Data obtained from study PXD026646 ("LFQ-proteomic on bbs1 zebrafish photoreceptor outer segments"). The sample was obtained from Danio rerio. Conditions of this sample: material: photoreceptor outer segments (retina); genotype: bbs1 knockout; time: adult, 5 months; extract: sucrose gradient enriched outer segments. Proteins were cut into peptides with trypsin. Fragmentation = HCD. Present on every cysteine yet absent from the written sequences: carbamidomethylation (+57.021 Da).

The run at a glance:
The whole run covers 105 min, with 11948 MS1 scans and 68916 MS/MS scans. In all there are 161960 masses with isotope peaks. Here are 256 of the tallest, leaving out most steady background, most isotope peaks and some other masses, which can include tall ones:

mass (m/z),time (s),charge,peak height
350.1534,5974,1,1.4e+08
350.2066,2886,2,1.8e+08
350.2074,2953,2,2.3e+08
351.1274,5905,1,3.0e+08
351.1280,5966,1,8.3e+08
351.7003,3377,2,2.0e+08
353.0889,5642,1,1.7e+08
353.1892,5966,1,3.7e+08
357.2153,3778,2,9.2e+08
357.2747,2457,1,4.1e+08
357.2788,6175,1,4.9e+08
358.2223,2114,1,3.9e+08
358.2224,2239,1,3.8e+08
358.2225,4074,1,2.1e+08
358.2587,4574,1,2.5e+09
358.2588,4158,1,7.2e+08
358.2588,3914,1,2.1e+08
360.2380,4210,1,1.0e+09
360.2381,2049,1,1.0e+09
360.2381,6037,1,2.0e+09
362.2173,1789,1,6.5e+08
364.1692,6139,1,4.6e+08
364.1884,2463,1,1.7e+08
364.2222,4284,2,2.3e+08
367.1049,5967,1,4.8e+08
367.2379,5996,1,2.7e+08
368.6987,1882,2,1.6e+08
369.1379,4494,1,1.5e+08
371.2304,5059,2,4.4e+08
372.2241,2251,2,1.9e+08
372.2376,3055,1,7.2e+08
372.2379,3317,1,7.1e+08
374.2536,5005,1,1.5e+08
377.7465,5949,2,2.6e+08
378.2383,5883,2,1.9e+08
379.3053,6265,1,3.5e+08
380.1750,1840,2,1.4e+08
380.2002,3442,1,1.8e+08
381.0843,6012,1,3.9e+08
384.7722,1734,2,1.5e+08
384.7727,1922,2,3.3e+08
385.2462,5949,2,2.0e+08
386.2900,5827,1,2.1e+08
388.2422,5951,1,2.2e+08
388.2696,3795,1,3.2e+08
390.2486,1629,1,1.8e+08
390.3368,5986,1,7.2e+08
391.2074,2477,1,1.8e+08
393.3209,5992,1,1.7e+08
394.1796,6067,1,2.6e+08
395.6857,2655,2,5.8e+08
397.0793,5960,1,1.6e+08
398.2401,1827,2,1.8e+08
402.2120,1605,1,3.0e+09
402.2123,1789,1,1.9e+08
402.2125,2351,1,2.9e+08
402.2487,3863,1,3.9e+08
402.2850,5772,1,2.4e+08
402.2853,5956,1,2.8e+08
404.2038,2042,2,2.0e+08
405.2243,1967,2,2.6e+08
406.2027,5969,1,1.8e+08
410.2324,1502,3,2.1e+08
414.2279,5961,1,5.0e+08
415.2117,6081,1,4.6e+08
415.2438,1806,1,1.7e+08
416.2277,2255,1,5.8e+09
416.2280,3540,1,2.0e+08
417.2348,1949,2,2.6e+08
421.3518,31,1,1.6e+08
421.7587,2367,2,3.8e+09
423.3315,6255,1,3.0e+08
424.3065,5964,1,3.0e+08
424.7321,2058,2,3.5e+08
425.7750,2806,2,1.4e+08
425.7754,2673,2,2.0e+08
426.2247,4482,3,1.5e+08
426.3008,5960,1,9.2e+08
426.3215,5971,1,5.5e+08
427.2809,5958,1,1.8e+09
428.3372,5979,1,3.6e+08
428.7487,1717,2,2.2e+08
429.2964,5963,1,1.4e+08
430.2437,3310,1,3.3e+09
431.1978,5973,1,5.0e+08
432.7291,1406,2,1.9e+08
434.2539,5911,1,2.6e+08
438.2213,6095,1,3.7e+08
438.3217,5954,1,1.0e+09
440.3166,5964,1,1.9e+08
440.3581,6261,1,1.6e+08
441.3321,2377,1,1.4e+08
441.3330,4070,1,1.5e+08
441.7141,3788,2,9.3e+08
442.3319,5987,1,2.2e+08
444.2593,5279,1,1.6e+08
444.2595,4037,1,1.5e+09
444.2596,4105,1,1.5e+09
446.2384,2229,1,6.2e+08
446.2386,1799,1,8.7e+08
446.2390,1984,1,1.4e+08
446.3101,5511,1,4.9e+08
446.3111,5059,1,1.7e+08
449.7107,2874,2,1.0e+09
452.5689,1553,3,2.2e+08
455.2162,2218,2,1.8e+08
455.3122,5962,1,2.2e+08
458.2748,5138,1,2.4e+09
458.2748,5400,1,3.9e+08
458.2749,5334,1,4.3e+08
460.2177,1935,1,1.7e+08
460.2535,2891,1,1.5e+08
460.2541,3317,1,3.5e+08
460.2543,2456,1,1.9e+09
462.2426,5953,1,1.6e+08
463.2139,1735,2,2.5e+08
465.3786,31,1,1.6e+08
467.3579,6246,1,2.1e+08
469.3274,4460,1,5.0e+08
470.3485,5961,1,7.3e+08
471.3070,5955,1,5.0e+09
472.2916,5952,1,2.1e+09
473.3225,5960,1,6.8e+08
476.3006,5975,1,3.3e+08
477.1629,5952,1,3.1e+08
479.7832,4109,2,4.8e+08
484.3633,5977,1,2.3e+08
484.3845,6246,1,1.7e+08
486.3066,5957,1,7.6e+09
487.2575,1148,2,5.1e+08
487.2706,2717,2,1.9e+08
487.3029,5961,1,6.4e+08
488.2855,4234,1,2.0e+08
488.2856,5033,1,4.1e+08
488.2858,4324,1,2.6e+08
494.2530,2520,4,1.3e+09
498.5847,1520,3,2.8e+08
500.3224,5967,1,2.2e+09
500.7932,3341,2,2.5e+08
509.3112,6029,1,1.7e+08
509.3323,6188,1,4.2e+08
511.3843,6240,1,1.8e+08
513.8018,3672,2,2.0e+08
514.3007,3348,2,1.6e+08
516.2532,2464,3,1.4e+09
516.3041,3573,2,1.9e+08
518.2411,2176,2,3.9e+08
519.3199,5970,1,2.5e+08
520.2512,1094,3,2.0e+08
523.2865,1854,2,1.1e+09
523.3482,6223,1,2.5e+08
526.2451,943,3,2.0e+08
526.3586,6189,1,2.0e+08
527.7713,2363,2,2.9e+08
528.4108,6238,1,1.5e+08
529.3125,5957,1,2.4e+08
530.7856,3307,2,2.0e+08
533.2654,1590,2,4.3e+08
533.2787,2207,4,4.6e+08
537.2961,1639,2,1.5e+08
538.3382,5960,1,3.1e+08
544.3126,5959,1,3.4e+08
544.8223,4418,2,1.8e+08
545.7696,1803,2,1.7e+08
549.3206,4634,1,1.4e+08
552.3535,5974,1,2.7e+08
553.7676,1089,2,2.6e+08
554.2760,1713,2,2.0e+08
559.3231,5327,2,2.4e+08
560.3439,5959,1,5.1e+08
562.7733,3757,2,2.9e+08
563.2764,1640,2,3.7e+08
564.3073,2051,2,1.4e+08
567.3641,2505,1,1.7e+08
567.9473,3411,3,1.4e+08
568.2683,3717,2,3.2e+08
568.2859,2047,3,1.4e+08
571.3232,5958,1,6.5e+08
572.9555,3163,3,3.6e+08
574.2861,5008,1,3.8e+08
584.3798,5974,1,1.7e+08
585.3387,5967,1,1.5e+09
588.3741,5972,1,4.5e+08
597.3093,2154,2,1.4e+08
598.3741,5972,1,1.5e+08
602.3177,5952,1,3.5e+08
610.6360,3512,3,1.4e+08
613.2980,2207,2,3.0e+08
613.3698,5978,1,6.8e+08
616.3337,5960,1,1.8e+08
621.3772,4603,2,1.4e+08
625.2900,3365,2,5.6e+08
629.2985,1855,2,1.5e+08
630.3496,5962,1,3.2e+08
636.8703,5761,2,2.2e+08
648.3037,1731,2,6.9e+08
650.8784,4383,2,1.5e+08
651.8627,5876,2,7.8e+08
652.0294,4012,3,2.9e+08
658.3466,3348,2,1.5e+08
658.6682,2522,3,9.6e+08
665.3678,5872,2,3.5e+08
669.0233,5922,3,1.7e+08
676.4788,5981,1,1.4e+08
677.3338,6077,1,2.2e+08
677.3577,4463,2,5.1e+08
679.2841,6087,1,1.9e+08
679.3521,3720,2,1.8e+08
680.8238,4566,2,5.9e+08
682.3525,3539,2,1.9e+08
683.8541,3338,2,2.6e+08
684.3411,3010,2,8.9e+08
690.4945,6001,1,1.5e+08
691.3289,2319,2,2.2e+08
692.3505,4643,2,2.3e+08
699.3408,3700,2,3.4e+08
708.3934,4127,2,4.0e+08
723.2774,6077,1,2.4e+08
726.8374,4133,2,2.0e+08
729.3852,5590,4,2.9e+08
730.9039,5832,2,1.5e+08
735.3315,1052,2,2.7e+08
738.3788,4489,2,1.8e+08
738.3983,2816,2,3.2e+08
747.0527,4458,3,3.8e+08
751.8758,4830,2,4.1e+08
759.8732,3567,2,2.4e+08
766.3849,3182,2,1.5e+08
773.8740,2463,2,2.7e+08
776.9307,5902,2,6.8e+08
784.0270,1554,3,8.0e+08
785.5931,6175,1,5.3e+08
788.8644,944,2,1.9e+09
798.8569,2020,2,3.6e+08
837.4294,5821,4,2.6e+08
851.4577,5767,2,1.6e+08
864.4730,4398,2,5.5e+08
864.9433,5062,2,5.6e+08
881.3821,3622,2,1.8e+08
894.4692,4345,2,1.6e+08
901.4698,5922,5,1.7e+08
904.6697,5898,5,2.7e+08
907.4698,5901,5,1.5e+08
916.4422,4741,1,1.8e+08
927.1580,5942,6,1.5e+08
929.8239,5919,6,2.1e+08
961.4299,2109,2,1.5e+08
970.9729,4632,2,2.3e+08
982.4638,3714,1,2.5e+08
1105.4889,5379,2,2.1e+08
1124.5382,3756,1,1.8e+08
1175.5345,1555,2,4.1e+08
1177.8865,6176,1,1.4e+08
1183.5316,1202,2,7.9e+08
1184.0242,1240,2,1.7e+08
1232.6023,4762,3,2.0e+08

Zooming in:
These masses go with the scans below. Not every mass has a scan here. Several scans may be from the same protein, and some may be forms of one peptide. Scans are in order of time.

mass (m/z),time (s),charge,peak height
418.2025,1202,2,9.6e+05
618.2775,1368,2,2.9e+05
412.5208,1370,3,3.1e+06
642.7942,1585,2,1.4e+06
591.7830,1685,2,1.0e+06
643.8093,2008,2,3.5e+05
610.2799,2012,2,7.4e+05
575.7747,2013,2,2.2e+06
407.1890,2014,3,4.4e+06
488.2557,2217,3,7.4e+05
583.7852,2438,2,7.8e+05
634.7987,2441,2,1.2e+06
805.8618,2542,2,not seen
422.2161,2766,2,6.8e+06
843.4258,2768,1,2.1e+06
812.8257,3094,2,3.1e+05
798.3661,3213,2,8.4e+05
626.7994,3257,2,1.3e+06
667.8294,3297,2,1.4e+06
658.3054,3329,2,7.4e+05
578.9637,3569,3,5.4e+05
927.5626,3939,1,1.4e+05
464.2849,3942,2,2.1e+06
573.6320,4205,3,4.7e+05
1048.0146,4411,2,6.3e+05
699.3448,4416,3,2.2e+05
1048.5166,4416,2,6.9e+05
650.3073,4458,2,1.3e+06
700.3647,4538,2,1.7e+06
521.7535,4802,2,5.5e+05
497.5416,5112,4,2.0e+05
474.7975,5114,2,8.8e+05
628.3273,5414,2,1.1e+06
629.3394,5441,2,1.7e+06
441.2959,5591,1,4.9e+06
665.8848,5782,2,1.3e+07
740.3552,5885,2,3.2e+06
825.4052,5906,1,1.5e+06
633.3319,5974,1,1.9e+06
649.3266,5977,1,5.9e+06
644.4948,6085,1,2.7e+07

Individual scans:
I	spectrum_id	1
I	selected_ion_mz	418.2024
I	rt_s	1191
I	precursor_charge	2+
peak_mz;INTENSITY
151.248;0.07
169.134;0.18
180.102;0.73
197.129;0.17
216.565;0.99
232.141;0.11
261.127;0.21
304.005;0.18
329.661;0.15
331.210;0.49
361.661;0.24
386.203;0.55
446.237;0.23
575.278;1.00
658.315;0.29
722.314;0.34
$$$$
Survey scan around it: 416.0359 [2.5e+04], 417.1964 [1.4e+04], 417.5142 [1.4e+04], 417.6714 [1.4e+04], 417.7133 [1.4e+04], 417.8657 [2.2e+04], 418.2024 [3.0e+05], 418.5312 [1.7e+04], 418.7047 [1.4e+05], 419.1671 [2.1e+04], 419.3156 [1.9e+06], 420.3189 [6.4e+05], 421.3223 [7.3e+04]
Candidate peptides:
  LM(ox)EDVGR (0.99)
Fragment annotation: 197.129 (b2-CH4SO) | 232.141 (y2) | 261.127 (b2) | 329.661 (y6-CH4SO++) | 331.210 (y3) | 361.661 (y6++) | 386.203 (precursor-CH4SO++) | 446.237 (y4) | 575.278 (y5) | 658.315 (y6-CH4SO) | 722.314 (y6)

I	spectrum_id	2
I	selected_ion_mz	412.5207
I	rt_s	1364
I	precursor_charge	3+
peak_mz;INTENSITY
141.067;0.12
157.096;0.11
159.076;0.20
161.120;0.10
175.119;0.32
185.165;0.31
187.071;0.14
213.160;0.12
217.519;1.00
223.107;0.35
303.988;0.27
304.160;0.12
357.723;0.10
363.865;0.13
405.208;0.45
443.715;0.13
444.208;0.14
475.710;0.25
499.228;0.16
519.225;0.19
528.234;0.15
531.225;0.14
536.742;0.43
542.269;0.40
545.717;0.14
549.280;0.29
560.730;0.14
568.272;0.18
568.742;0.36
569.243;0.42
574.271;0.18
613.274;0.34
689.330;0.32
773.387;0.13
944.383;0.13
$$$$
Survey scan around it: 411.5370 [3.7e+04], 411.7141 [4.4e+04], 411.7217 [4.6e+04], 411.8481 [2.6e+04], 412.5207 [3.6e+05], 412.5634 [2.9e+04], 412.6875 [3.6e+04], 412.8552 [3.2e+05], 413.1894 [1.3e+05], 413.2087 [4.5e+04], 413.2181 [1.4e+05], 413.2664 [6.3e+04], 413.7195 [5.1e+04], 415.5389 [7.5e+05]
Candidate peptides:
  VGENM(ox)FHTER (0.99)
Fragment annotation: 157.096 (b2) | 175.119 (y1) | 304.160 (y2) | 405.208 (y3) | 475.710 (y7++) | 531.225 (b9++) | 536.742 (y9-CH4SO++) | 542.269 (y4) | 568.742 (y9++) | 569.243 (y9++ isotope) | 689.330 (y5)

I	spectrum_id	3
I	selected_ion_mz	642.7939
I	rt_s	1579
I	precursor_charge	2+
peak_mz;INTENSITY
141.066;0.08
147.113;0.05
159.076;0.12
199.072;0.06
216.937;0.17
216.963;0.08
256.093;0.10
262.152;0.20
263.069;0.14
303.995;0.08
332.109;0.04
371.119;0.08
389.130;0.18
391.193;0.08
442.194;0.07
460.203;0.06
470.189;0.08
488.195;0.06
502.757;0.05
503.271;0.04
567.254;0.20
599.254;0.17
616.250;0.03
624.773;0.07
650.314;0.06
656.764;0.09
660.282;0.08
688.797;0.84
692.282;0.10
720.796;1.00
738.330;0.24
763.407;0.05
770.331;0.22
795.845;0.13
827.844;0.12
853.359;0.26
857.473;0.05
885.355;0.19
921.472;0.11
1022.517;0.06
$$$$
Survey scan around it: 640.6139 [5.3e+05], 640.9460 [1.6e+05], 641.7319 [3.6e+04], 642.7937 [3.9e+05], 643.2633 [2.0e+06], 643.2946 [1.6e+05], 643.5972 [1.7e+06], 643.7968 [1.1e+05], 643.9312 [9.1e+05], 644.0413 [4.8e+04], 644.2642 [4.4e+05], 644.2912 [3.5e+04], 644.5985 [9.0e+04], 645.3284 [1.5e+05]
Candidate peptides:
  M(ox)DTGTIM(ox)EQVK (0.90)
Fragment annotation: 147.113 (y1) | 199.072 (b2-CH4SO) | 263.069 (b2) | 502.757 (y9-H2O++) | 650.314 (y5) | 763.407 (y6) | 857.473 (y8-CH4SO) | 921.472 (y8) | 1022.517 (y9)

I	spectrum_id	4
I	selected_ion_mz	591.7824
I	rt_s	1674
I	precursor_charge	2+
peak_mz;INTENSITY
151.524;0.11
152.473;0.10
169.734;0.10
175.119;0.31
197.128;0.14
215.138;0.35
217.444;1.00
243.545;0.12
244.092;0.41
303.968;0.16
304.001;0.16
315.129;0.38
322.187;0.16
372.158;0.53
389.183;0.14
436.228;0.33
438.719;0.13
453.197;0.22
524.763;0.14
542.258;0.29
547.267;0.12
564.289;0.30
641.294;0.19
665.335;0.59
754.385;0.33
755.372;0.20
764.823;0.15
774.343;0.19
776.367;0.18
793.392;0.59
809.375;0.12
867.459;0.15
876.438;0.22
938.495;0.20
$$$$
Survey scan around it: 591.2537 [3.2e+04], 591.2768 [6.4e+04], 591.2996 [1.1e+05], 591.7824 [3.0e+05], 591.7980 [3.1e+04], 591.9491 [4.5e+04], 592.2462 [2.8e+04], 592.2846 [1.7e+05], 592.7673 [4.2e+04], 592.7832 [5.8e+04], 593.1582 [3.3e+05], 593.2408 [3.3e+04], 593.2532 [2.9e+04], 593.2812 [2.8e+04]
Candidate peptides:
  ELM(ox)QTQNFR (0.99)
Fragment annotation: 175.119 (y1) | 215.138 (a2) | 322.187 (y2) | 372.158 (b3-H2O) | 389.183 (internal LM(ox)Q) | 436.228 (y3) | 547.267 (y4-NH3) | 564.289 (y4) | 665.335 (y5) | 776.367 (y6-NH3) | 793.392 (y6)

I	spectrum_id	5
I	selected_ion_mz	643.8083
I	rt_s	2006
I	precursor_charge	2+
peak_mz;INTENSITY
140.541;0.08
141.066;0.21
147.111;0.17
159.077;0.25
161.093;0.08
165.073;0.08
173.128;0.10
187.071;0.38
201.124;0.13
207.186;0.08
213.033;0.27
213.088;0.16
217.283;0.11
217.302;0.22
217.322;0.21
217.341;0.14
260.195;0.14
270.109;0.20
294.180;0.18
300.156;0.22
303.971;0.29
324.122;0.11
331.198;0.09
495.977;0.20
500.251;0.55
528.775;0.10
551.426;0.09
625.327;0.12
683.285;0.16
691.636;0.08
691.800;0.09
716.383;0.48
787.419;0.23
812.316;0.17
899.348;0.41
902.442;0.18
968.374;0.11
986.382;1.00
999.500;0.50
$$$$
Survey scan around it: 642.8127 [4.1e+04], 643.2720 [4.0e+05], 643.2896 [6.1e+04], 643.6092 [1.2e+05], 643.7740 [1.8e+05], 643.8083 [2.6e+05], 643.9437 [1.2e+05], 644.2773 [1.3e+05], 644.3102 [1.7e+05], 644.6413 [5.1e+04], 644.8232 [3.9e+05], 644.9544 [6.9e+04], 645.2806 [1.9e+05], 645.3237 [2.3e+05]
Candidate peptides:
  GTEPDAPTEELK (0.99)
Fragment annotation: 141.066 (b2-H2O) | 147.111 (y1) | 159.077 (b2) | 260.195 (y2) | 270.109 (b3-H2O) | 500.251 (y9++) | 716.383 (y6) | 787.419 (y7) | 902.442 (y8) | 999.500 (y9)
Probable co-eluting peptide: DAISSECGGDFK, 2+, precursor 643.27. Ions: 187.071 (b2) | 294.180 (y2) | 300.156 (b3) | 683.285 (y6) | 899.348 (y8) | 986.382 (y9)

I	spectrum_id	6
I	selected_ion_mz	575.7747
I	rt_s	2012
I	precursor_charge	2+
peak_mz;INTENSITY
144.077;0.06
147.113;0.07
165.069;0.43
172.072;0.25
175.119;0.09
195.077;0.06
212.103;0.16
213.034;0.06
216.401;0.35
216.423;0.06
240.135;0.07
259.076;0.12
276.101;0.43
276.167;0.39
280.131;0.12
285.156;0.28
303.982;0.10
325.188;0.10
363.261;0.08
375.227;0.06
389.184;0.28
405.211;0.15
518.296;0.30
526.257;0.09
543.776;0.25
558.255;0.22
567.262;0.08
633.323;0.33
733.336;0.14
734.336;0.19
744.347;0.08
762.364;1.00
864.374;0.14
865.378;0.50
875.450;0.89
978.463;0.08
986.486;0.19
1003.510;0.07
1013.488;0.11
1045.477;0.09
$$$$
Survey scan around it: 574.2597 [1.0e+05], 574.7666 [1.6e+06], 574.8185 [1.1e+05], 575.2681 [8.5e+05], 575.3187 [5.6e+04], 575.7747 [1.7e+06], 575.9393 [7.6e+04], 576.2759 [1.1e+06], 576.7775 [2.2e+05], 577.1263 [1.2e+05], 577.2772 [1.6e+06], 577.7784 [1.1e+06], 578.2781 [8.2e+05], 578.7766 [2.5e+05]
Candidate peptides:
  M(ox)QIEDLETR (0.99)
Fragment annotation: 175.119 (y1) | 212.103 (b2-CH4SO) | 259.076 (b2-NH3) | 276.101 (b2) | 276.167 (y2) | 325.188 (b3-CH4SO) | 389.184 (b3) | 405.211 (y3) | 518.296 (y4) | 543.776 (precursor-CH4SO++) | 567.262 (precursor-NH3++) | 633.323 (y5) | 762.364 (y6) | 875.450 (y7) | 986.486 (y8-NH3) | 1003.510 (y8)

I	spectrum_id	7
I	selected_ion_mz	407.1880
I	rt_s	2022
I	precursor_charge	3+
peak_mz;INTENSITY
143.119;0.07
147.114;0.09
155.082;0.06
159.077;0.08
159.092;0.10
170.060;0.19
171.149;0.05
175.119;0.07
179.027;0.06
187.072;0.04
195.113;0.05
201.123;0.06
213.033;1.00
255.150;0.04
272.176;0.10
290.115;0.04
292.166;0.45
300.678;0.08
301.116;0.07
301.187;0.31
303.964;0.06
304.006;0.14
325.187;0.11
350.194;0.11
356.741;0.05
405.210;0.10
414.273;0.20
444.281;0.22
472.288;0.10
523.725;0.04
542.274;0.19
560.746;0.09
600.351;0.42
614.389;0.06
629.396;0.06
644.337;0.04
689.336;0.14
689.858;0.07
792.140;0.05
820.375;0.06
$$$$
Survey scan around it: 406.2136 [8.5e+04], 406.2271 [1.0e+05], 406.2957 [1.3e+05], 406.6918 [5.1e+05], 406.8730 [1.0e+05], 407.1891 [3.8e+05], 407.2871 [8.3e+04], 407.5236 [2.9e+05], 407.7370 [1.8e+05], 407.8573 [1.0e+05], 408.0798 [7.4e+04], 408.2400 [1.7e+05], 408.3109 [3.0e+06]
Against scan 2, the neutral mass is about 16.00 Da lighter. The peaks in common include scan 2's y1, y3, y4 and y5. Moved by the same mass, divided by the ion's charge: that scan's y9++ to 560.746.
Candidate peptides:
  VGENMFHTER (0.90)
Fragment annotation: 175.119 (y1) | 405.210 (y3) | 523.725 (y8-NH3++) | 542.274 (y4) | 560.746 (y9++) | 689.336 (y5) | 820.375 (y6)

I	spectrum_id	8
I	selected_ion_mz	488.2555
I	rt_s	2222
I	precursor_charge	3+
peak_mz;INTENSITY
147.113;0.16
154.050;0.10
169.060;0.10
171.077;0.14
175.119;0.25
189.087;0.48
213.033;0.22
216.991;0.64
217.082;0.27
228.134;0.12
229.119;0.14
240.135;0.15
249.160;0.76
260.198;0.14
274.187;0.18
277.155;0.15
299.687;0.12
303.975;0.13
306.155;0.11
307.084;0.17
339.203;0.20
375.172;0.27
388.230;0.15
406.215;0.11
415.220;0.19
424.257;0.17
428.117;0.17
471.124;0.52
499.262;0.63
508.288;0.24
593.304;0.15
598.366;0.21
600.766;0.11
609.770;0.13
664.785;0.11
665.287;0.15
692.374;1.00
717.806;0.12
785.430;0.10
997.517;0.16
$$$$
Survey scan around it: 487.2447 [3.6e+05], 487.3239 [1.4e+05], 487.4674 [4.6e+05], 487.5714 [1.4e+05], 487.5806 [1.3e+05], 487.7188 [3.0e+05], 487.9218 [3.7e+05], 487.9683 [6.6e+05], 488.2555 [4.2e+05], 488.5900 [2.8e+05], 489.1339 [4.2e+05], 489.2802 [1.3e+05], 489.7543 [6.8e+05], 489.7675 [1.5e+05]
Candidate peptides:
  YLSTPAHPSAVYR selected as M+1 (0.99)
Fragment annotation: 175.119 (y1) | 249.160 (a2) | 277.155 (b2) | 306.155 (internal PAH) | 406.215 (y7-H2O++) | 415.220 (y7++) | 499.262 (y9++) | 508.288 (y4) | 593.304 (y11++) | 692.374 (y6) | 997.517 (y9)

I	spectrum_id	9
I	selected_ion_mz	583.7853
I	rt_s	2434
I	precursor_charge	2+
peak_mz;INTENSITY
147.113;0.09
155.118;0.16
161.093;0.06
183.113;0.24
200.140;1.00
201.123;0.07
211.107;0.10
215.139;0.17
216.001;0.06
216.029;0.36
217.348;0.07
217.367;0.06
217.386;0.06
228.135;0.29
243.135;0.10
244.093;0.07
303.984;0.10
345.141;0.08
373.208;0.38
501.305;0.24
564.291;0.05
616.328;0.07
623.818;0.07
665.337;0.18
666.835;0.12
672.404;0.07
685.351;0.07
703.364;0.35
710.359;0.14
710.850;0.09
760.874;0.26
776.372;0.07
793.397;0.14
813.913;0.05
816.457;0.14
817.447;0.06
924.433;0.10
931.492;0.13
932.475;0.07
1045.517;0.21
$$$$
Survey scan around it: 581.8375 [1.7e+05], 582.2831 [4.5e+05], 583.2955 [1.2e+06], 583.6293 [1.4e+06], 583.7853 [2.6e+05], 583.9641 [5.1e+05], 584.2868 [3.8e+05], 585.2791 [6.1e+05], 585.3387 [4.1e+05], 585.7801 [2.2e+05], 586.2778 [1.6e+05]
Relative to scan 4, this peptide measures about 15.99 Da lighter. Recurring here: that scan's y4, y5 and y6.
Candidate peptides:
  ELMQTQNFR (0.90)
Fragment annotation: 215.139 (a2) | 243.135 (b2) | 564.291 (y4) | 665.337 (y5) | 776.372 (y6-NH3) | 793.397 (y6) | 924.433 (y7)
Probable co-eluting peptide: NLTSSSLNDISDKPEK, 3+, precursor 583.29. Ions: 147.113 (y1) | 228.135 (b2) | 373.208 (y3) | 501.305 (y4) | 616.328 (y5) | 703.364 (b7) | 1045.517 (b10)

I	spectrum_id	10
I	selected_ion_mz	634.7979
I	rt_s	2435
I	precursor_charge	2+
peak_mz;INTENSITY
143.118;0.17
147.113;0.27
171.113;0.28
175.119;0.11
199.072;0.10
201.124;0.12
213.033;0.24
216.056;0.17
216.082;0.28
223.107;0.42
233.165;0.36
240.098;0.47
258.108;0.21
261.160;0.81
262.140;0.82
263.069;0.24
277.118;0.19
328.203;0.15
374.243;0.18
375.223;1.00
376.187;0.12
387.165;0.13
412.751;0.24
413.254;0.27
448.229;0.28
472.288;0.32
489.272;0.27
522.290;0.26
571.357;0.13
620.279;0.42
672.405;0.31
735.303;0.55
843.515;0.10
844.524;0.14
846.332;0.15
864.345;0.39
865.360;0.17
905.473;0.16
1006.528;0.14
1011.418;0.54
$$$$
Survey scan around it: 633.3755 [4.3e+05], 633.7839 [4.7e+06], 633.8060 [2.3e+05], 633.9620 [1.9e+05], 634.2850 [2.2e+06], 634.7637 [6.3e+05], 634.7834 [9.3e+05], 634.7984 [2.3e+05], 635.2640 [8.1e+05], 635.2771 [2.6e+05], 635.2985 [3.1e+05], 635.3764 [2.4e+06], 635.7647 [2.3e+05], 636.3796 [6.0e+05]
Against scan 3, the neutral mass is about 15.99 Da lighter. Recurring here: that scan's b2 and y1. Shifted by that mass: scan 3's y8 to 905.473, y9 to 1006.528.
Candidate peptides:
  M(ox)DTGTIMEQVK (0.90)
Fragment annotation: 147.113 (y1) | 199.072 (b2-CH4SO) | 263.069 (b2) | 374.243 (y3) | 905.473 (y8) | 1006.528 (y9)

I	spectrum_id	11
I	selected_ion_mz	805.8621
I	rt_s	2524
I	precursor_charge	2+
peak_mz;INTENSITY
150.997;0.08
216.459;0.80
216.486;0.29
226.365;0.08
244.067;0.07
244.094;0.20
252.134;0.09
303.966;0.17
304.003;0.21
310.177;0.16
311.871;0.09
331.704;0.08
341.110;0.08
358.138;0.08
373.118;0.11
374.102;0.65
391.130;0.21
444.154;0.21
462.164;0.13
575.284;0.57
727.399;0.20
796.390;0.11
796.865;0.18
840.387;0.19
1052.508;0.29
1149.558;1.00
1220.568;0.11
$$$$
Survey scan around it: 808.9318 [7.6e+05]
Candidate peptides:
  QDM(ox)APPGGYGPVDYK (0.90)
Fragment annotation: 244.094 (b2) | 252.134 (internal PPG) | 310.177 (y2) | 373.118 (b3-H2O) | 374.102 (b3-NH3) | 391.130 (b3) | 444.154 (b4-H2O) | 462.164 (b4) | 575.284 (y11++) | 796.865 (precursor-H2O++) | 1052.508 (y10) | 1149.558 (y11)

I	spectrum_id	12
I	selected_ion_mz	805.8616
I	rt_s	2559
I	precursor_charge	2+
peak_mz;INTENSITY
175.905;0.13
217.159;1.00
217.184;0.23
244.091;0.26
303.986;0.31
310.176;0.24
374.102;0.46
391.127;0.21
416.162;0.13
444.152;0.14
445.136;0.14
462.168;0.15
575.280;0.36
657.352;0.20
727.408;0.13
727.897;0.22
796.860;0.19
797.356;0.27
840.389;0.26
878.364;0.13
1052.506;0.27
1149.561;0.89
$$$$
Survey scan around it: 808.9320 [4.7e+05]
Same precursor as scan 11. The peaks in common include that scan's b2, b3, b4, y2, y10, y11 and y11++.
Candidate peptides:
  QDM(ox)APPGGYGPVDYK (0.90)
Fragment annotation: 244.091 (b2) | 310.176 (y2) | 374.102 (b3-NH3) | 391.127 (b3) | 444.152 (b4-H2O) | 445.136 (b4-NH3) | 462.168 (b4) | 575.280 (y11++) | 796.860 (precursor-H2O++) | 797.356 (precursor-NH3++) | 1052.506 (y10) | 1149.561 (y11)

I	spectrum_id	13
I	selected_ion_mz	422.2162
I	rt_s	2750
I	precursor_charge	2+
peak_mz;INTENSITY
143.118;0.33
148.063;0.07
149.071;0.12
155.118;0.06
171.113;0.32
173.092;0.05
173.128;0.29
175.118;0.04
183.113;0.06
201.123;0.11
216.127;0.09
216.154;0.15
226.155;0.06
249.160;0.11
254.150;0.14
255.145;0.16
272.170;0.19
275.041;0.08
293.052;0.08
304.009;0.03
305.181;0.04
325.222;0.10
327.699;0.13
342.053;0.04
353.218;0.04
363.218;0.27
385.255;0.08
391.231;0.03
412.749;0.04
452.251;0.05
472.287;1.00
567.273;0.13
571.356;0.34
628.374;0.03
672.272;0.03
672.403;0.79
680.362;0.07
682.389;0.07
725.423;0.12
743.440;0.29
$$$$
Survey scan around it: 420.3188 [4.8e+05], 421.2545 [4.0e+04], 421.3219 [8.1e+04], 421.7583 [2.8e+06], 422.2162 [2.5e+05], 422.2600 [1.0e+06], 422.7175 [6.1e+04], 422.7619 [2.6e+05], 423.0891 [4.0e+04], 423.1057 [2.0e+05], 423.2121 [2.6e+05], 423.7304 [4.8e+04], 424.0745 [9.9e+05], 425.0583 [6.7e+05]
Candidate peptides:
  YLDFSAK (0.90)
Fragment annotation: 201.123 (y2-NH3) | 249.160 (a2) | 305.181 (y3) | 452.251 (y4) | 567.273 (y5) | 680.362 (y6)
Probable co-eluting peptide: VATVSLPR, 2+, precursor 421.76. Ions: 171.113 (b2) | 175.118 (y1) | 272.170 (y2) | 385.255 (y3) | 472.287 (y4) | 571.356 (y5) | 672.403 (y6) | 743.440 (y7)

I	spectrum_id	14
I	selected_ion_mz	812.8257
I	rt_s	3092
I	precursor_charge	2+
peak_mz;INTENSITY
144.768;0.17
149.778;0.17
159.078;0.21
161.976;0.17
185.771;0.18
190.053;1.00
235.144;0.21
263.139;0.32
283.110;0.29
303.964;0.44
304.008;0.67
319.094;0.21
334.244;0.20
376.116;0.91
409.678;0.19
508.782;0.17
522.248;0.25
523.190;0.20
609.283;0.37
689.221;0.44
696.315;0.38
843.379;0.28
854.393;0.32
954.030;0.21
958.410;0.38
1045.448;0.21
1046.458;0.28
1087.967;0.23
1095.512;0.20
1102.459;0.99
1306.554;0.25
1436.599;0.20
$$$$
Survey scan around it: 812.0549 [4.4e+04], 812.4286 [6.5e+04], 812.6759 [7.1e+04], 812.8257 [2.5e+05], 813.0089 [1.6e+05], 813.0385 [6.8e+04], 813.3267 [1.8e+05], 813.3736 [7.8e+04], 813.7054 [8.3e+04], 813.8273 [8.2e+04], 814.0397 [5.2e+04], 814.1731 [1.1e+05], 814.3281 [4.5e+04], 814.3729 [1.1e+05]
Candidate peptides:
  (ac)-M(ox)EGFGSDFSSGSSSGK (0.99)
Fragment annotation: 190.053 (b1) | 319.094 (b2) | 376.116 (b3) | 522.248 (y6) | 523.190 (b4) | 609.283 (y7) | 696.315 (y8) | 843.379 (y9) | 958.410 (y10) | 1045.448 (y11) | 1102.459 (y12) | 1306.554 (y14)

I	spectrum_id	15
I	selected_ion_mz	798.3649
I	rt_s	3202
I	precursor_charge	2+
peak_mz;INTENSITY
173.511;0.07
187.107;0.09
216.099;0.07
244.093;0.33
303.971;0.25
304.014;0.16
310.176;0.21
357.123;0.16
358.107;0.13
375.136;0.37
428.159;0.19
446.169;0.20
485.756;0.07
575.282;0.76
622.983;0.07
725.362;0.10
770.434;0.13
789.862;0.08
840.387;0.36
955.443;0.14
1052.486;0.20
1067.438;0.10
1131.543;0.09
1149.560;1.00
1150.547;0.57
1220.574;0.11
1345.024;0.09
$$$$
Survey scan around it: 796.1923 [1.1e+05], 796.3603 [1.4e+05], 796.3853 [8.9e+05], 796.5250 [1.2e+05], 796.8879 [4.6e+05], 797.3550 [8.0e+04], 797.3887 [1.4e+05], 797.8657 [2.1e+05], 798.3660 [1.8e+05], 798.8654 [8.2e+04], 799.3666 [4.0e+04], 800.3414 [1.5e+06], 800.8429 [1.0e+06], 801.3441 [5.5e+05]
Candidate peptides:
  QDMAPPGGYGPVDYK selected as M+1 (0.90)
Fragment annotation: 216.099 (a2) | 244.093 (b2) | 310.176 (y2) | 357.123 (b3-H2O) | 358.107 (b3-NH3) | 375.136 (b3) | 428.159 (b4-H2O) | 446.169 (b4) | 575.282 (y11++) | 955.443 (y9) | 1052.486 (y10) | 1131.543 (y11-H2O) | 1149.560 (y11) | 1220.574 (y12)

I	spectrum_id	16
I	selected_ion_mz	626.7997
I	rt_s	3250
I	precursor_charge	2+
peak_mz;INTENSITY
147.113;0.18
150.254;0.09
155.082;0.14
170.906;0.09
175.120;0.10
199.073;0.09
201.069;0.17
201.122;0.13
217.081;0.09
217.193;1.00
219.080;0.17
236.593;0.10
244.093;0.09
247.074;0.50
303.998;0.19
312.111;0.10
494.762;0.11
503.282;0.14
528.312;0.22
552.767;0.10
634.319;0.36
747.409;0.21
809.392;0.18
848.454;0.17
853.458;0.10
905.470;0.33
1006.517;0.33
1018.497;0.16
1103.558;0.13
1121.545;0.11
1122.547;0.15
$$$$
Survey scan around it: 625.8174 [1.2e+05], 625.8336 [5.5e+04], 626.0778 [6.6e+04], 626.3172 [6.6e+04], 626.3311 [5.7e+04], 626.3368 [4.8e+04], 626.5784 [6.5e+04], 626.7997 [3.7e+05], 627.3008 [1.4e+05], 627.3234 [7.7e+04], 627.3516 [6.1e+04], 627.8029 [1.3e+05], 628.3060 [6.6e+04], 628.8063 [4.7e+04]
Compared with scan 10, the neutral mass is about 16.00 Da lighter. The peaks in common include scan 10's y1, y8 and y9. Shifted by that mass: that scan's b2 to 247.074.
Candidate peptides:
  MDTGTIMEQVK (0.99)
Fragment annotation: 147.113 (y1) | 217.081 (internal DT) | 219.080 (a2) | 247.074 (b2) | 494.762 (y9-H2O++) | 503.282 (y4) | 552.767 (y10-NH3++) | 634.319 (y5) | 747.409 (y6) | 848.454 (y7) | 905.470 (y8) | 1006.517 (y9) | 1121.545 (y10) | 1122.547 (y10 isotope)

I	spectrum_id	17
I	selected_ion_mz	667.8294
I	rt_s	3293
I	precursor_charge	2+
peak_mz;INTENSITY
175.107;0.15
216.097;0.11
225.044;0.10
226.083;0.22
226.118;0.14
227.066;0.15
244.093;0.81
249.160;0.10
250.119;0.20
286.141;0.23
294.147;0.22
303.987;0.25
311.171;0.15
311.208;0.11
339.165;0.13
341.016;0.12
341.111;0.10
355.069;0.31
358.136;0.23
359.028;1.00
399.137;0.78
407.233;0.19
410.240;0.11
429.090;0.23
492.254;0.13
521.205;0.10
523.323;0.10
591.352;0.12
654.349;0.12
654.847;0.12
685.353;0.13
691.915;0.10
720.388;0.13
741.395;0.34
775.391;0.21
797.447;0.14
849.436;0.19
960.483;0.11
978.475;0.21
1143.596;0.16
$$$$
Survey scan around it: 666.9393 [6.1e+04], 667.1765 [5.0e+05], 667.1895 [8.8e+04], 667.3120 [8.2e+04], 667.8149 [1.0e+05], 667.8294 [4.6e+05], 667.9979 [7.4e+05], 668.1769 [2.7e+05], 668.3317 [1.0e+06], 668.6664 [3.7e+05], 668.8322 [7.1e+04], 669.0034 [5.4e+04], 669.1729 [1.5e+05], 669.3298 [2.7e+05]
Candidate peptides:
  ENLEEEAILM(ox)K (0.99)
Fragment annotation: 216.097 (a2) | 226.083 (b2-H2O) | 227.066 (b2-NH3) | 244.093 (b2) | 294.147 (y2) | 339.165 (b3-H2O) | 407.233 (y3) | 591.352 (y5) | 720.388 (y6) | 849.436 (y7) | 960.483 (y8-H2O) | 978.475 (y8)

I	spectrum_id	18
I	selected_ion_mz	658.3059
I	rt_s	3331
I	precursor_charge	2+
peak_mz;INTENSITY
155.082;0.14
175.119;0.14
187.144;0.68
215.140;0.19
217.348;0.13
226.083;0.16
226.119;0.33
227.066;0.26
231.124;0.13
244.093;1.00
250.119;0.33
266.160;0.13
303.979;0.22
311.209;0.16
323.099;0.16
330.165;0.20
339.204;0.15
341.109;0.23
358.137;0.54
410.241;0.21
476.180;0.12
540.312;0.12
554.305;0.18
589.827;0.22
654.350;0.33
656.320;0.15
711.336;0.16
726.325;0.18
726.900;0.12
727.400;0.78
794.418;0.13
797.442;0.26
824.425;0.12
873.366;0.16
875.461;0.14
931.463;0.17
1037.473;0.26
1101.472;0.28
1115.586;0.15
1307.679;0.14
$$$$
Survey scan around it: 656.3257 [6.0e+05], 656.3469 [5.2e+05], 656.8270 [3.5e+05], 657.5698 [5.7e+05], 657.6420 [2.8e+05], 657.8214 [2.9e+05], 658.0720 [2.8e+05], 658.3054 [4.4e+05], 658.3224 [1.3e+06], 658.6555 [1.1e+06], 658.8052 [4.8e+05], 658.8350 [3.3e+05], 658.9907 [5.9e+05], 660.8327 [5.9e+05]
Candidate peptides:
  TLDLM(ox)QM(ox)EFR (0.99)
Fragment annotation: 175.119 (y1) | 187.144 (a2) | 215.140 (b2) | 330.165 (b3) | 654.350 (b6-CH4SO) | 726.325 (y5) | 873.366 (y6) | 1037.473 (y8-CH4SO) | 1101.472 (y8)

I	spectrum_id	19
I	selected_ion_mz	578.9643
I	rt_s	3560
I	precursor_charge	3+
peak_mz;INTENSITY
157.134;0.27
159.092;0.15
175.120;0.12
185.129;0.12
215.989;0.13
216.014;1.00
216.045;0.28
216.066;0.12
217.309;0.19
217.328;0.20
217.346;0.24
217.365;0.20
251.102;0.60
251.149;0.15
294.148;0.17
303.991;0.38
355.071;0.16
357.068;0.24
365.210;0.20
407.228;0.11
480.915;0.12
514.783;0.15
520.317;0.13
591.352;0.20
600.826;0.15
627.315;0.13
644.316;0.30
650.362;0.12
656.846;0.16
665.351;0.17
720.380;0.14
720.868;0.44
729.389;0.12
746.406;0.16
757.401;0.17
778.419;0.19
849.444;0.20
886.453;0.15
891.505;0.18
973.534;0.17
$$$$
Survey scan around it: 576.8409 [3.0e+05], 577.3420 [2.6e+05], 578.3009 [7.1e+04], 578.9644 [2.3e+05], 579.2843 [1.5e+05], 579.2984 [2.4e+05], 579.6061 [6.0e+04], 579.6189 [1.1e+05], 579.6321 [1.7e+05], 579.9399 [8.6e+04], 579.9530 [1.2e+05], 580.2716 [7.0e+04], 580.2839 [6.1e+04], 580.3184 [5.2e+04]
Relative to scan 17, this peptide measures about 400.23 Da heavier. The peaks in common include scan 17's y2, y3, y5 and y7. Shifted by that mass: scan 17's b2 to 644.316 (b5 here).
Candidate peptides:
  MLRENLEEEAILM(ox)K (0.99)
Fragment annotation: 294.148 (y2) | 407.228 (y3) | 520.317 (y4) | 591.352 (y5) | 644.316 (b5) | 757.401 (b6) | 849.444 (y7) | 886.453 (b7)

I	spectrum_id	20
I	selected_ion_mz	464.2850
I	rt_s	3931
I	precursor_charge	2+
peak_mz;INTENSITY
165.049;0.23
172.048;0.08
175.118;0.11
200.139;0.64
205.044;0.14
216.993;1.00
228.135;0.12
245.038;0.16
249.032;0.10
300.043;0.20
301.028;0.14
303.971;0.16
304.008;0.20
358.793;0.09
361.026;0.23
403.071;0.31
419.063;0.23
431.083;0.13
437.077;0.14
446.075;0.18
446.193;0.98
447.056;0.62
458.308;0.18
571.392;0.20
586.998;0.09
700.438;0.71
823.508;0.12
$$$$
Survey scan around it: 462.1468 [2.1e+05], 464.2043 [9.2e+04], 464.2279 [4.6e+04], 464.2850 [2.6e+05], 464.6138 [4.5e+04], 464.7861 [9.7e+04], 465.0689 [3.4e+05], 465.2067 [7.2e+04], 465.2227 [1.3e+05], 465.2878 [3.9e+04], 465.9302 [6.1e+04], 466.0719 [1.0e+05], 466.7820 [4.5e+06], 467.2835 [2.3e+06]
Candidate peptides:
  NIELAVIR (0.85)
  another sequence or form (0.15)
Fragment annotation: 175.118 (y1) | 200.139 (a2) | 228.135 (b2) | 458.308 (y4) | 571.392 (y5) | 700.438 (y6)

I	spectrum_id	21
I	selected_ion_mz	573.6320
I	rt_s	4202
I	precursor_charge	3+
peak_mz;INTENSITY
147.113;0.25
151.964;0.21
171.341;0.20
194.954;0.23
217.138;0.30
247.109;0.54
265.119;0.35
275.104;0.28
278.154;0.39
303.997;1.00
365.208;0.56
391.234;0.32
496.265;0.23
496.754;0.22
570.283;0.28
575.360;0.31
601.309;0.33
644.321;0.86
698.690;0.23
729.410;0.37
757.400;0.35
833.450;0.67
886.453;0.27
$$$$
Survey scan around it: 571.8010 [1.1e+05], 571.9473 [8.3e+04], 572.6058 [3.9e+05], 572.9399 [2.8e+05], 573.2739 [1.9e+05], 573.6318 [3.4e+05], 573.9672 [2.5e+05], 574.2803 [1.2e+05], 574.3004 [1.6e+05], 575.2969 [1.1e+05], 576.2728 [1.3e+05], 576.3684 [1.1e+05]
Compared with scan 19, this peptide measures about 16.00 Da lighter. Recurring here: scan 19's b5, b6 and b7. Shifted by that mass: scan 19's y2 to 278.154, y3 to 391.234, y5 to 575.360, y7 to 833.450.
Candidate peptides:
  MLRENLEEEAILMK (0.99)
Fragment annotation: 147.113 (y1) | 217.138 (a2) | 278.154 (y2) | 391.234 (y3) | 575.360 (y5) | 644.321 (b5) | 729.410 (a6) | 757.400 (b6) | 833.450 (y7) | 886.453 (b7)

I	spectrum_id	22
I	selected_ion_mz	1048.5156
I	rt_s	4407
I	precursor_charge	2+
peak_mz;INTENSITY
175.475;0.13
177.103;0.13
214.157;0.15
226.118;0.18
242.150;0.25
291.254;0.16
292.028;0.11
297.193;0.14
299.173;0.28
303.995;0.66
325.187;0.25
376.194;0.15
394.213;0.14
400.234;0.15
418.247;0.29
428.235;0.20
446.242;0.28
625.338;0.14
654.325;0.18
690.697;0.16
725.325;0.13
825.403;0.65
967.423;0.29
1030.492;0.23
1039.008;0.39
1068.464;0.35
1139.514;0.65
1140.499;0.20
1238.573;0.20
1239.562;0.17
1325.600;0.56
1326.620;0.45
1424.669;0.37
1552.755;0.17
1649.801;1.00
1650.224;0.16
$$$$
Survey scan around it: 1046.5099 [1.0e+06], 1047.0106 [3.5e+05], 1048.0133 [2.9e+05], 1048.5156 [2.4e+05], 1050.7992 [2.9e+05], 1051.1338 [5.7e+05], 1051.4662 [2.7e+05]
Candidate peptides:
  QLGFPGAVSVATGGQYGEGSGR selected as M+1 (0.99)
Fragment annotation: 214.157 (a2) | 226.118 (internal PGA) | 242.150 (b2) | 299.173 (b3) | 325.187 (internal PGAV) | 376.194 (y4) | 418.247 (a4) | 428.235 (b4-H2O) | 446.242 (b4) | 654.325 (b7-NH3) | 725.325 (y7) | 825.403 (y18++) | 967.423 (y10) | 1039.008 (precursor-H2O++) | 1068.464 (y11) | 1139.514 (y12) | 1238.573 (y13) | 1325.600 (y14) | 1424.669 (y15) | 1552.755 (y17) | 1649.801 (y18)

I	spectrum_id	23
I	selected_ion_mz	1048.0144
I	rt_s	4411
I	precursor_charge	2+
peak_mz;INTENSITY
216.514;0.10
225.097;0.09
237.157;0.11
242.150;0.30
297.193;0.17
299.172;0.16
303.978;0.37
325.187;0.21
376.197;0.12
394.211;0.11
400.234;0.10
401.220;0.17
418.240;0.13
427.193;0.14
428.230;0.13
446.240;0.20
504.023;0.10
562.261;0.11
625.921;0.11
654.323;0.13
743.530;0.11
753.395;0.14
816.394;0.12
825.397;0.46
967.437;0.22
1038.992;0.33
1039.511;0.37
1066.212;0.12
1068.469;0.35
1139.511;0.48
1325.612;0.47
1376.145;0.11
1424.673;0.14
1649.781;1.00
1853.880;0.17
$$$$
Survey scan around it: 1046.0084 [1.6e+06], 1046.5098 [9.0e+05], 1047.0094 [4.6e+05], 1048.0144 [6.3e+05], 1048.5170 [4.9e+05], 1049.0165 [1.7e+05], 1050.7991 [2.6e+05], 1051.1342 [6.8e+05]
Candidate peptides:
  QLGFPGAVSVATGGQYGEGSGR (0.90)
Fragment annotation: 242.150 (b2) | 299.172 (b3) | 325.187 (internal PGAV) | 376.197 (y4) | 428.230 (b4-H2O) | 446.240 (b4) | 562.261 (y6) | 654.323 (b7-NH3) | 753.395 (b8-NH3) | 816.394 (y18-H2O++) | 825.397 (y18++) | 967.437 (y10) | 1039.511 (precursor-NH3++) | 1068.469 (y11) | 1139.511 (y12) | 1325.612 (y14) | 1424.673 (y15) | 1649.781 (y18) | 1853.880 (y20)

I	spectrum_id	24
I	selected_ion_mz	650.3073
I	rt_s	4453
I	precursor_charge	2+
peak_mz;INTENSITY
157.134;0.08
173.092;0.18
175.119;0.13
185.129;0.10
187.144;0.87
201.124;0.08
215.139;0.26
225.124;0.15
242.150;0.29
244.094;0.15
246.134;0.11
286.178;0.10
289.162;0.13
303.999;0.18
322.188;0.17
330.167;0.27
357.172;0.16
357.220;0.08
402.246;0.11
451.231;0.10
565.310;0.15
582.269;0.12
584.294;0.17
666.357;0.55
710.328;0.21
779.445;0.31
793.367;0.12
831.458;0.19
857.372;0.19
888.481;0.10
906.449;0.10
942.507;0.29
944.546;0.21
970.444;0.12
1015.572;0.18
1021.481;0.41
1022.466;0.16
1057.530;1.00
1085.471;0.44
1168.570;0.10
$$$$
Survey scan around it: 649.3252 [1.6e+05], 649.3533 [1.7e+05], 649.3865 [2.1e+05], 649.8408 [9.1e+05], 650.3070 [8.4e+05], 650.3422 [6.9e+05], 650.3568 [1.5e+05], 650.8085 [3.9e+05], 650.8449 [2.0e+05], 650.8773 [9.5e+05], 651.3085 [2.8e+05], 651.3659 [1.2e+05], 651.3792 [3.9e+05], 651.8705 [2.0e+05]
Relative to scan 18, this peptide measures about 16.00 Da lighter. Shared peaks include scan 18's b2, b3 and y1. Shifted by that mass: that scan's y5 to 710.328, y6 to 857.372, y8 to 1085.471.
Candidate peptides:
  TLDLM(ox)QMEFR (0.99)
Fragment annotation: 175.119 (y1) | 187.144 (a2) | 215.139 (b2) | 322.188 (y2) | 330.167 (b3) | 451.231 (y3) | 582.269 (y4) | 710.328 (y5) | 793.367 (y6-CH4SO) | 857.372 (y6) | 906.449 (y7-CH4SO) | 970.444 (y7) | 1021.481 (y8-CH4SO) | 1085.471 (y8)

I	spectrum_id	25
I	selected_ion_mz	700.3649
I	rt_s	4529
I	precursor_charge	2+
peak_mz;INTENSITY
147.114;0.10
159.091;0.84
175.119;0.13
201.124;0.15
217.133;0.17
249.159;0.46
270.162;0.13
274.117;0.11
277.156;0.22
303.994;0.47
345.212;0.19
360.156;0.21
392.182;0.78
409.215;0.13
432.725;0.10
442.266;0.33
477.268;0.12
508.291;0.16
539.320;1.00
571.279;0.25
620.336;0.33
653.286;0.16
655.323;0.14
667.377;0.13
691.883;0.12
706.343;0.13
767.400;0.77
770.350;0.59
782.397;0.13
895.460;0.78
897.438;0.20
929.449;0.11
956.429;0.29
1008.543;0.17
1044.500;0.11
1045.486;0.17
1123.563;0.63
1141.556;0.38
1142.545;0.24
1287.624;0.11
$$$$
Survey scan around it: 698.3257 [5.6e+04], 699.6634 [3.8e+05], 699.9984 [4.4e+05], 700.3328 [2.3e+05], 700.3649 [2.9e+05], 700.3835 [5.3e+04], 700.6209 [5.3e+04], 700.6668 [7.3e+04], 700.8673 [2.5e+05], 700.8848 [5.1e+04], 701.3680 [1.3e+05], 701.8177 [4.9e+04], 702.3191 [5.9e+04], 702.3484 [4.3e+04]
Candidate peptides:
  LYDIQFSSSALR (0.99)
Fragment annotation: 175.119 (y1) | 249.159 (a2) | 277.156 (b2) | 392.182 (b3) | 620.336 (y6) | 767.400 (y7) | 895.460 (y8) | 1008.543 (y9) | 1123.563 (y10)
Probable co-eluting peptide: HGITVM(ox)DWPFDDGAPPPTK, 3+, precursor 699.66. Ions: 147.114 (y1) | 345.212 (y3) | 442.266 (y4) | 539.320 (y5) | 655.323 (b6) | 667.377 (y7) | 770.350 (b7) | 956.429 (b8) | 1044.500 (y10) | 1141.556 (y11)

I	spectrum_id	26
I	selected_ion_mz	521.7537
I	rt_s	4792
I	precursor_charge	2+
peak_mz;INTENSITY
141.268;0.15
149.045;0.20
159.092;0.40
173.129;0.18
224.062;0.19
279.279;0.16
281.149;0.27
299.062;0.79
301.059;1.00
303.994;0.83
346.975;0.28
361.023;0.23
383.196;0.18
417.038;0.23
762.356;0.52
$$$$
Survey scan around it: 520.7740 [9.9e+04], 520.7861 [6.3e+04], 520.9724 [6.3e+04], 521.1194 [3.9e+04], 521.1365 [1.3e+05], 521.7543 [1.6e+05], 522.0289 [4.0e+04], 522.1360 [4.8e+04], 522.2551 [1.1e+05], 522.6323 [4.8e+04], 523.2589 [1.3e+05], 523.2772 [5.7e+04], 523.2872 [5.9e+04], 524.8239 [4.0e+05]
Candidate peptides:
  KDGFQWYV (0.60)
  another sequence or form (0.40)
Fragment annotation: 159.092 (imm(W)) | 281.149 (y2) | 762.356 (b6)

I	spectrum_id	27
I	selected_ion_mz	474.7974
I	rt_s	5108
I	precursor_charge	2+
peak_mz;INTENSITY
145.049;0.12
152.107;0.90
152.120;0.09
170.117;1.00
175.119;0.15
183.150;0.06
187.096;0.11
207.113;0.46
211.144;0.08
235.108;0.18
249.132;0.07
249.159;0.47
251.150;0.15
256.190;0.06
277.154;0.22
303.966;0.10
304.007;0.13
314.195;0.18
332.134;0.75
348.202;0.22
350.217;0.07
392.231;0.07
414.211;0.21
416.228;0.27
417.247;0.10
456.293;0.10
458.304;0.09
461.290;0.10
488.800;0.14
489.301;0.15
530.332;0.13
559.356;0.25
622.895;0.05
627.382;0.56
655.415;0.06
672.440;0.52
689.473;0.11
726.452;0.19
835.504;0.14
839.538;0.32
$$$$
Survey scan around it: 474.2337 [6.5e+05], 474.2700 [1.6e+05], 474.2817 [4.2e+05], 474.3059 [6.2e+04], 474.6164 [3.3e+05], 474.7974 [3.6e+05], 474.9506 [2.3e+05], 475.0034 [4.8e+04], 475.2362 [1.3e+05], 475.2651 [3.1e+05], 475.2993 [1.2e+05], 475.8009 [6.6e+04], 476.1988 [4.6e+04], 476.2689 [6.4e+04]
Candidate peptides:
  LYLTGLLR (0.99)
Fragment annotation: 175.119 (y1) | 249.159 (a2) | 277.154 (b2) | 458.304 (y4) | 559.356 (y5) | 655.415 (y6-NH3) | 672.440 (y6) | 835.504 (y7)
Probable co-eluting peptide: YAPLHLVPLIER, 3+, precursor 474.28. Ions: 235.108 (b2) | 417.247 (y3) | 530.332 (y4) | 627.382 (y5) | 726.452 (y6) | 839.538 (y7)

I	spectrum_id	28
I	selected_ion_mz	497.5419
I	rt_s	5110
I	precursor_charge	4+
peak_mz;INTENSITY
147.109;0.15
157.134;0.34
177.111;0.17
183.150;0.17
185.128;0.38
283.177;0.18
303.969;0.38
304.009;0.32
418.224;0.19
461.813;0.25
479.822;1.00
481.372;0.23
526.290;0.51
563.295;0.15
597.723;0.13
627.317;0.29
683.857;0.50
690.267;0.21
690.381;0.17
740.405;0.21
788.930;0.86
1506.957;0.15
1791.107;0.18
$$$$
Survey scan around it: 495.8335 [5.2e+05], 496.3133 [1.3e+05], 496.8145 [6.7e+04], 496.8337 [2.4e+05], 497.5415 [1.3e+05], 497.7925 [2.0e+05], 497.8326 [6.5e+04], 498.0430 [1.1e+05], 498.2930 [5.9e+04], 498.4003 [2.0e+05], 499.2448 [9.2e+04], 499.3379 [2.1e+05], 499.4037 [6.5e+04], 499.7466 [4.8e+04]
Candidate peptides:
  IALLPLLQAEHDRQTLR (0.90)
Fragment annotation: 157.134 (a2) | 185.128 (b2) | 526.290 (y13+++) | 563.295 (y9++) | 627.317 (y10++) | 683.857 (y11++) | 740.405 (y12++) | 788.930 (y13++)

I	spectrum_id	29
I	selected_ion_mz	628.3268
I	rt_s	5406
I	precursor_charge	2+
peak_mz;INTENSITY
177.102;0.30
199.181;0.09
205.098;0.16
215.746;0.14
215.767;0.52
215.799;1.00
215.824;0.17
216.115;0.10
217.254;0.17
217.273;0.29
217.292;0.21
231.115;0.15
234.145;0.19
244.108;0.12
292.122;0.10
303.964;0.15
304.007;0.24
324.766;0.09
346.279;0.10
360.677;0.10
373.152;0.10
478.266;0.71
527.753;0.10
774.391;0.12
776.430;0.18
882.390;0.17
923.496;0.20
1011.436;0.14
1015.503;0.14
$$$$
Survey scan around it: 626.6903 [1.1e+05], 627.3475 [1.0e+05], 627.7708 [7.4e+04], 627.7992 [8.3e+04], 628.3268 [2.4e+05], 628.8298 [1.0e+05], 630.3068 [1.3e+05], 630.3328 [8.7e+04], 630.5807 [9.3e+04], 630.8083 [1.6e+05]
Candidate peptides:
  GFQFNALPFSK (0.99)
Fragment annotation: 177.102 (a2) | 205.098 (b2) | 234.145 (y2) | 478.266 (y4) | 776.430 (y7) | 923.496 (y8)

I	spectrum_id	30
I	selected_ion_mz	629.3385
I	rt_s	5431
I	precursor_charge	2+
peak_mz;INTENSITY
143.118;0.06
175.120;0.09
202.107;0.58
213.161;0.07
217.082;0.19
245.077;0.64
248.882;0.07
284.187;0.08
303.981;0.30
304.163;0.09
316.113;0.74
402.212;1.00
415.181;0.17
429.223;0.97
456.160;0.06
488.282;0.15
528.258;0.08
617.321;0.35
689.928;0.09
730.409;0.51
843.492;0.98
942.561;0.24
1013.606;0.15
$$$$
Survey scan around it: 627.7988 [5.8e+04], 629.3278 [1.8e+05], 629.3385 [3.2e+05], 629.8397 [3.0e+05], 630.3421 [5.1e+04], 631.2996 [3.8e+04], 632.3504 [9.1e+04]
Candidate peptides:
  DEAVLLEALER (0.99)
Fragment annotation: 175.120 (y1) | 213.161 (internal VL) | 217.082 (a2) | 245.077 (b2) | 304.163 (y2) | 316.113 (b3) | 415.181 (b4) | 488.282 (y4) | 528.258 (b5) | 617.321 (y5) | 730.409 (y6) | 843.492 (y7) | 942.561 (y8) | 1013.606 (y9)

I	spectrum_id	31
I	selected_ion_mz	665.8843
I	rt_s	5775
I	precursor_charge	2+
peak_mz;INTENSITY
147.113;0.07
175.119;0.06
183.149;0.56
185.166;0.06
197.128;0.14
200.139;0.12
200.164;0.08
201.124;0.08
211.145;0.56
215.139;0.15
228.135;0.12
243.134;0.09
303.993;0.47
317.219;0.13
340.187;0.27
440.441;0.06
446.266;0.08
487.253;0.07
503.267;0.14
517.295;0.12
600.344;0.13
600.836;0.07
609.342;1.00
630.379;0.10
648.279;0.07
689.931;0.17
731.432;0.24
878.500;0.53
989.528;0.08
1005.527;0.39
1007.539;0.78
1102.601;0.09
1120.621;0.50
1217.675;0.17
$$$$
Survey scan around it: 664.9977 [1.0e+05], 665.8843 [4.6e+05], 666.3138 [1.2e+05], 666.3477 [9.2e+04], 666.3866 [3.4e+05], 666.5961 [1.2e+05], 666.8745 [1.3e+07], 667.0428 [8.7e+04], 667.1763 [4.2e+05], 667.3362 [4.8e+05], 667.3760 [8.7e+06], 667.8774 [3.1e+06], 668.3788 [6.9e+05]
Candidate peptides:
  IPLEFTLAEGLK (0.99)
Fragment annotation: 147.113 (y1) | 183.149 (a2) | 197.128 (internal TL-H2O) | 211.145 (b2) | 215.139 (internal TL) | 243.134 (internal LE) | 317.219 (y3) | 340.187 (internal PLE) | 446.266 (y4) | 487.253 (internal PLEF) | 517.295 (y5) | 600.344 (b5) | 600.836 (y11-NH3++) | 609.342 (y11++) | 630.379 (y6) | 731.432 (y7) | 878.500 (y8) | 989.528 (y9-H2O) | 1007.539 (y9) | 1102.601 (y10-H2O) | 1120.621 (y10) | 1217.675 (y11)

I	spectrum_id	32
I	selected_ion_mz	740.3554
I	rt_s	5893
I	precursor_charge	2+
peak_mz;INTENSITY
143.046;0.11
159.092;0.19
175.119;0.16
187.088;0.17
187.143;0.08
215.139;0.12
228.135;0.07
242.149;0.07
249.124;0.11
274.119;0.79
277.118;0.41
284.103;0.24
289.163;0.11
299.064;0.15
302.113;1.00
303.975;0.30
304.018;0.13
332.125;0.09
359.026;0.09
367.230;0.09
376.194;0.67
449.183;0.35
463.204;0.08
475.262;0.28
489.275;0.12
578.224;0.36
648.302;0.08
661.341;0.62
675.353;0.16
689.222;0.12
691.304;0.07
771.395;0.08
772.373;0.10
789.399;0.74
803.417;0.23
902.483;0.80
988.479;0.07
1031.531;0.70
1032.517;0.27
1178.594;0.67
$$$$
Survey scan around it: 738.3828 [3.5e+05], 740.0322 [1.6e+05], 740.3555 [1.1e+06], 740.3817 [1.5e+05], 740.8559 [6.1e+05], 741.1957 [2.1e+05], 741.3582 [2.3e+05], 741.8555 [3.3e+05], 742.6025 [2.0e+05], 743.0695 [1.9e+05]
Candidate peptides:
  DWFEIQWVSNR (0.99)
Fragment annotation: 159.092 (imm(W)) | 175.119 (y1) | 242.149 (internal IQ) | 249.124 (internal FE-CO) | 274.119 (a2) | 277.118 (internal FE) | 284.103 (b2-H2O) | 289.163 (y2) | 302.113 (b2) | 376.194 (y3) | 449.183 (b3) | 475.262 (y4) | 578.224 (b4) | 661.341 (y5) | 691.304 (b5) | 771.395 (y6-H2O) | 772.373 (y6-NH3) | 789.399 (y6) | 902.483 (y7) | 1031.531 (y8) | 1178.594 (y9)

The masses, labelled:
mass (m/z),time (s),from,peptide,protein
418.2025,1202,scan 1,LM(ox)EDVGR,lgals3bpb (or a close relative)
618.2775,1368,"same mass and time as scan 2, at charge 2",VGENM(ox)FHTER,ndufa13
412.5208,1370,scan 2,VGENM(ox)FHTER,ndufa13
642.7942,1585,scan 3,M(ox)DTGTIM(ox)EQVK,timm13
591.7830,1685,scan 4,ELM(ox)QTQNFR,gpd1b
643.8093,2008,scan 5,GTEPDAPTEELK,fkbp3
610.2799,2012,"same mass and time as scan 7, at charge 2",VGENMFHTER,ndufa13
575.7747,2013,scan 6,M(ox)QIEDLETR,ndufa13
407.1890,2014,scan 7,VGENMFHTER,ndufa13
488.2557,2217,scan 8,YLSTPAHPSAVYR selected as M+1,lgals3bpb
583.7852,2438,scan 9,ELMQTQNFR,gpd1b
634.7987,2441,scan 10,M(ox)DTGTIMEQVK,timm13
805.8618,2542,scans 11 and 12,QDM(ox)APPGGYGPVDYK,ndufa13
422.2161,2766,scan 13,YLDFSAK,prph2a
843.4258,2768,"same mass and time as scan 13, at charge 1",YLDFSAK,prph2a
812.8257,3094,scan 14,(ac)-M(ox)EGFGSDFSSGSSSGK,timm13
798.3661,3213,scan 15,QDMAPPGGYGPVDYK selected as M+1,ndufa13
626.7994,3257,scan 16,MDTGTIMEQVK,timm13
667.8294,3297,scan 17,ENLEEEAILM(ox)K,ndufa13
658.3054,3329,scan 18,TLDLM(ox)QM(ox)EFR,prph2a
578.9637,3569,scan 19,MLRENLEEEAILM(ox)K,ndufa13
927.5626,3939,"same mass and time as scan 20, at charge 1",NIELAVIR,psma8
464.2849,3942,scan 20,NIELAVIR,psma8
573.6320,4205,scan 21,MLRENLEEEAILMK,ndufa13
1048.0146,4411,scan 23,QLGFPGAVSVATGGQYGEGSGR,lgals3bpb
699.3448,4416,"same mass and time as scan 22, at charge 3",QLGFPGAVSVATGGQYGEGSGR selected as M+1,lgals3bpb
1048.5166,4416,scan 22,QLGFPGAVSVATGGQYGEGSGR selected as M+1,lgals3bpb
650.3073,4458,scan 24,TLDLM(ox)QMEFR,prph2a
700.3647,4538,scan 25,LYDIQFSSSALR,lgals3bpb
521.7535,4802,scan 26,KDGFQWYV (uncertain),"ndufa13, if the peptide is right"
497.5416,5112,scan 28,IALLPLLQAEHDRQTLR,ndufa13
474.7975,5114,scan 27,LYLTGLLR,lgals3bpb (or a close relative)
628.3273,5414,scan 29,GFQFNALPFSK,lgals3bpb
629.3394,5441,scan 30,DEAVLLEALER,lgals3bpb (or a close relative)
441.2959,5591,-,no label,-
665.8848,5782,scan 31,IPLEFTLAEGLK,prph2a
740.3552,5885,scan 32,DWFEIQWVSNR,prph2a
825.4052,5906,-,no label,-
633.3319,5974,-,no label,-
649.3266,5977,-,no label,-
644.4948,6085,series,"probably a PEG-type polymer or detergent, in a series with steps of C2H4O",-

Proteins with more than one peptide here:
- Scans 1, 8, 22, 23, 25, 27, 29 and 30: 7 peptides of Galectin-3-binding protein B (lgals3bpb, Q6NY73). These scans cover residues 71-92, 249-255, 327-337, 368-379, 385-403 and 459-471 of its 572 residues. 3 of the peptides could also come from a close relative.
- Scans 2, 6, 7, 11, 12, 15, 17, 19, 21 and 28: 6 peptides of NADH dehydrogenase [ubiquinone] 1 alpha subcomplex subunit 13 (ndufa13, Q6PC49). These scans cover residues 8-22, 60-99 and 106-115 of its 144 residues. Scan 26 may belong here too.
- Scans 3, 10, 14 and 16: 2 peptides of Mitochondrial import inner membrane translocase subunit Tim13 (timm13, Q6DGJ3). These scans cover residues 1-27 of its 95 residues.
- Scans 13, 18, 24, 31 and 32: 4 peptides of Peripherin-2 (prph2a, Q66HW7). These scans cover residues 124-135, 155-164 and 173-190 of its 345 residues.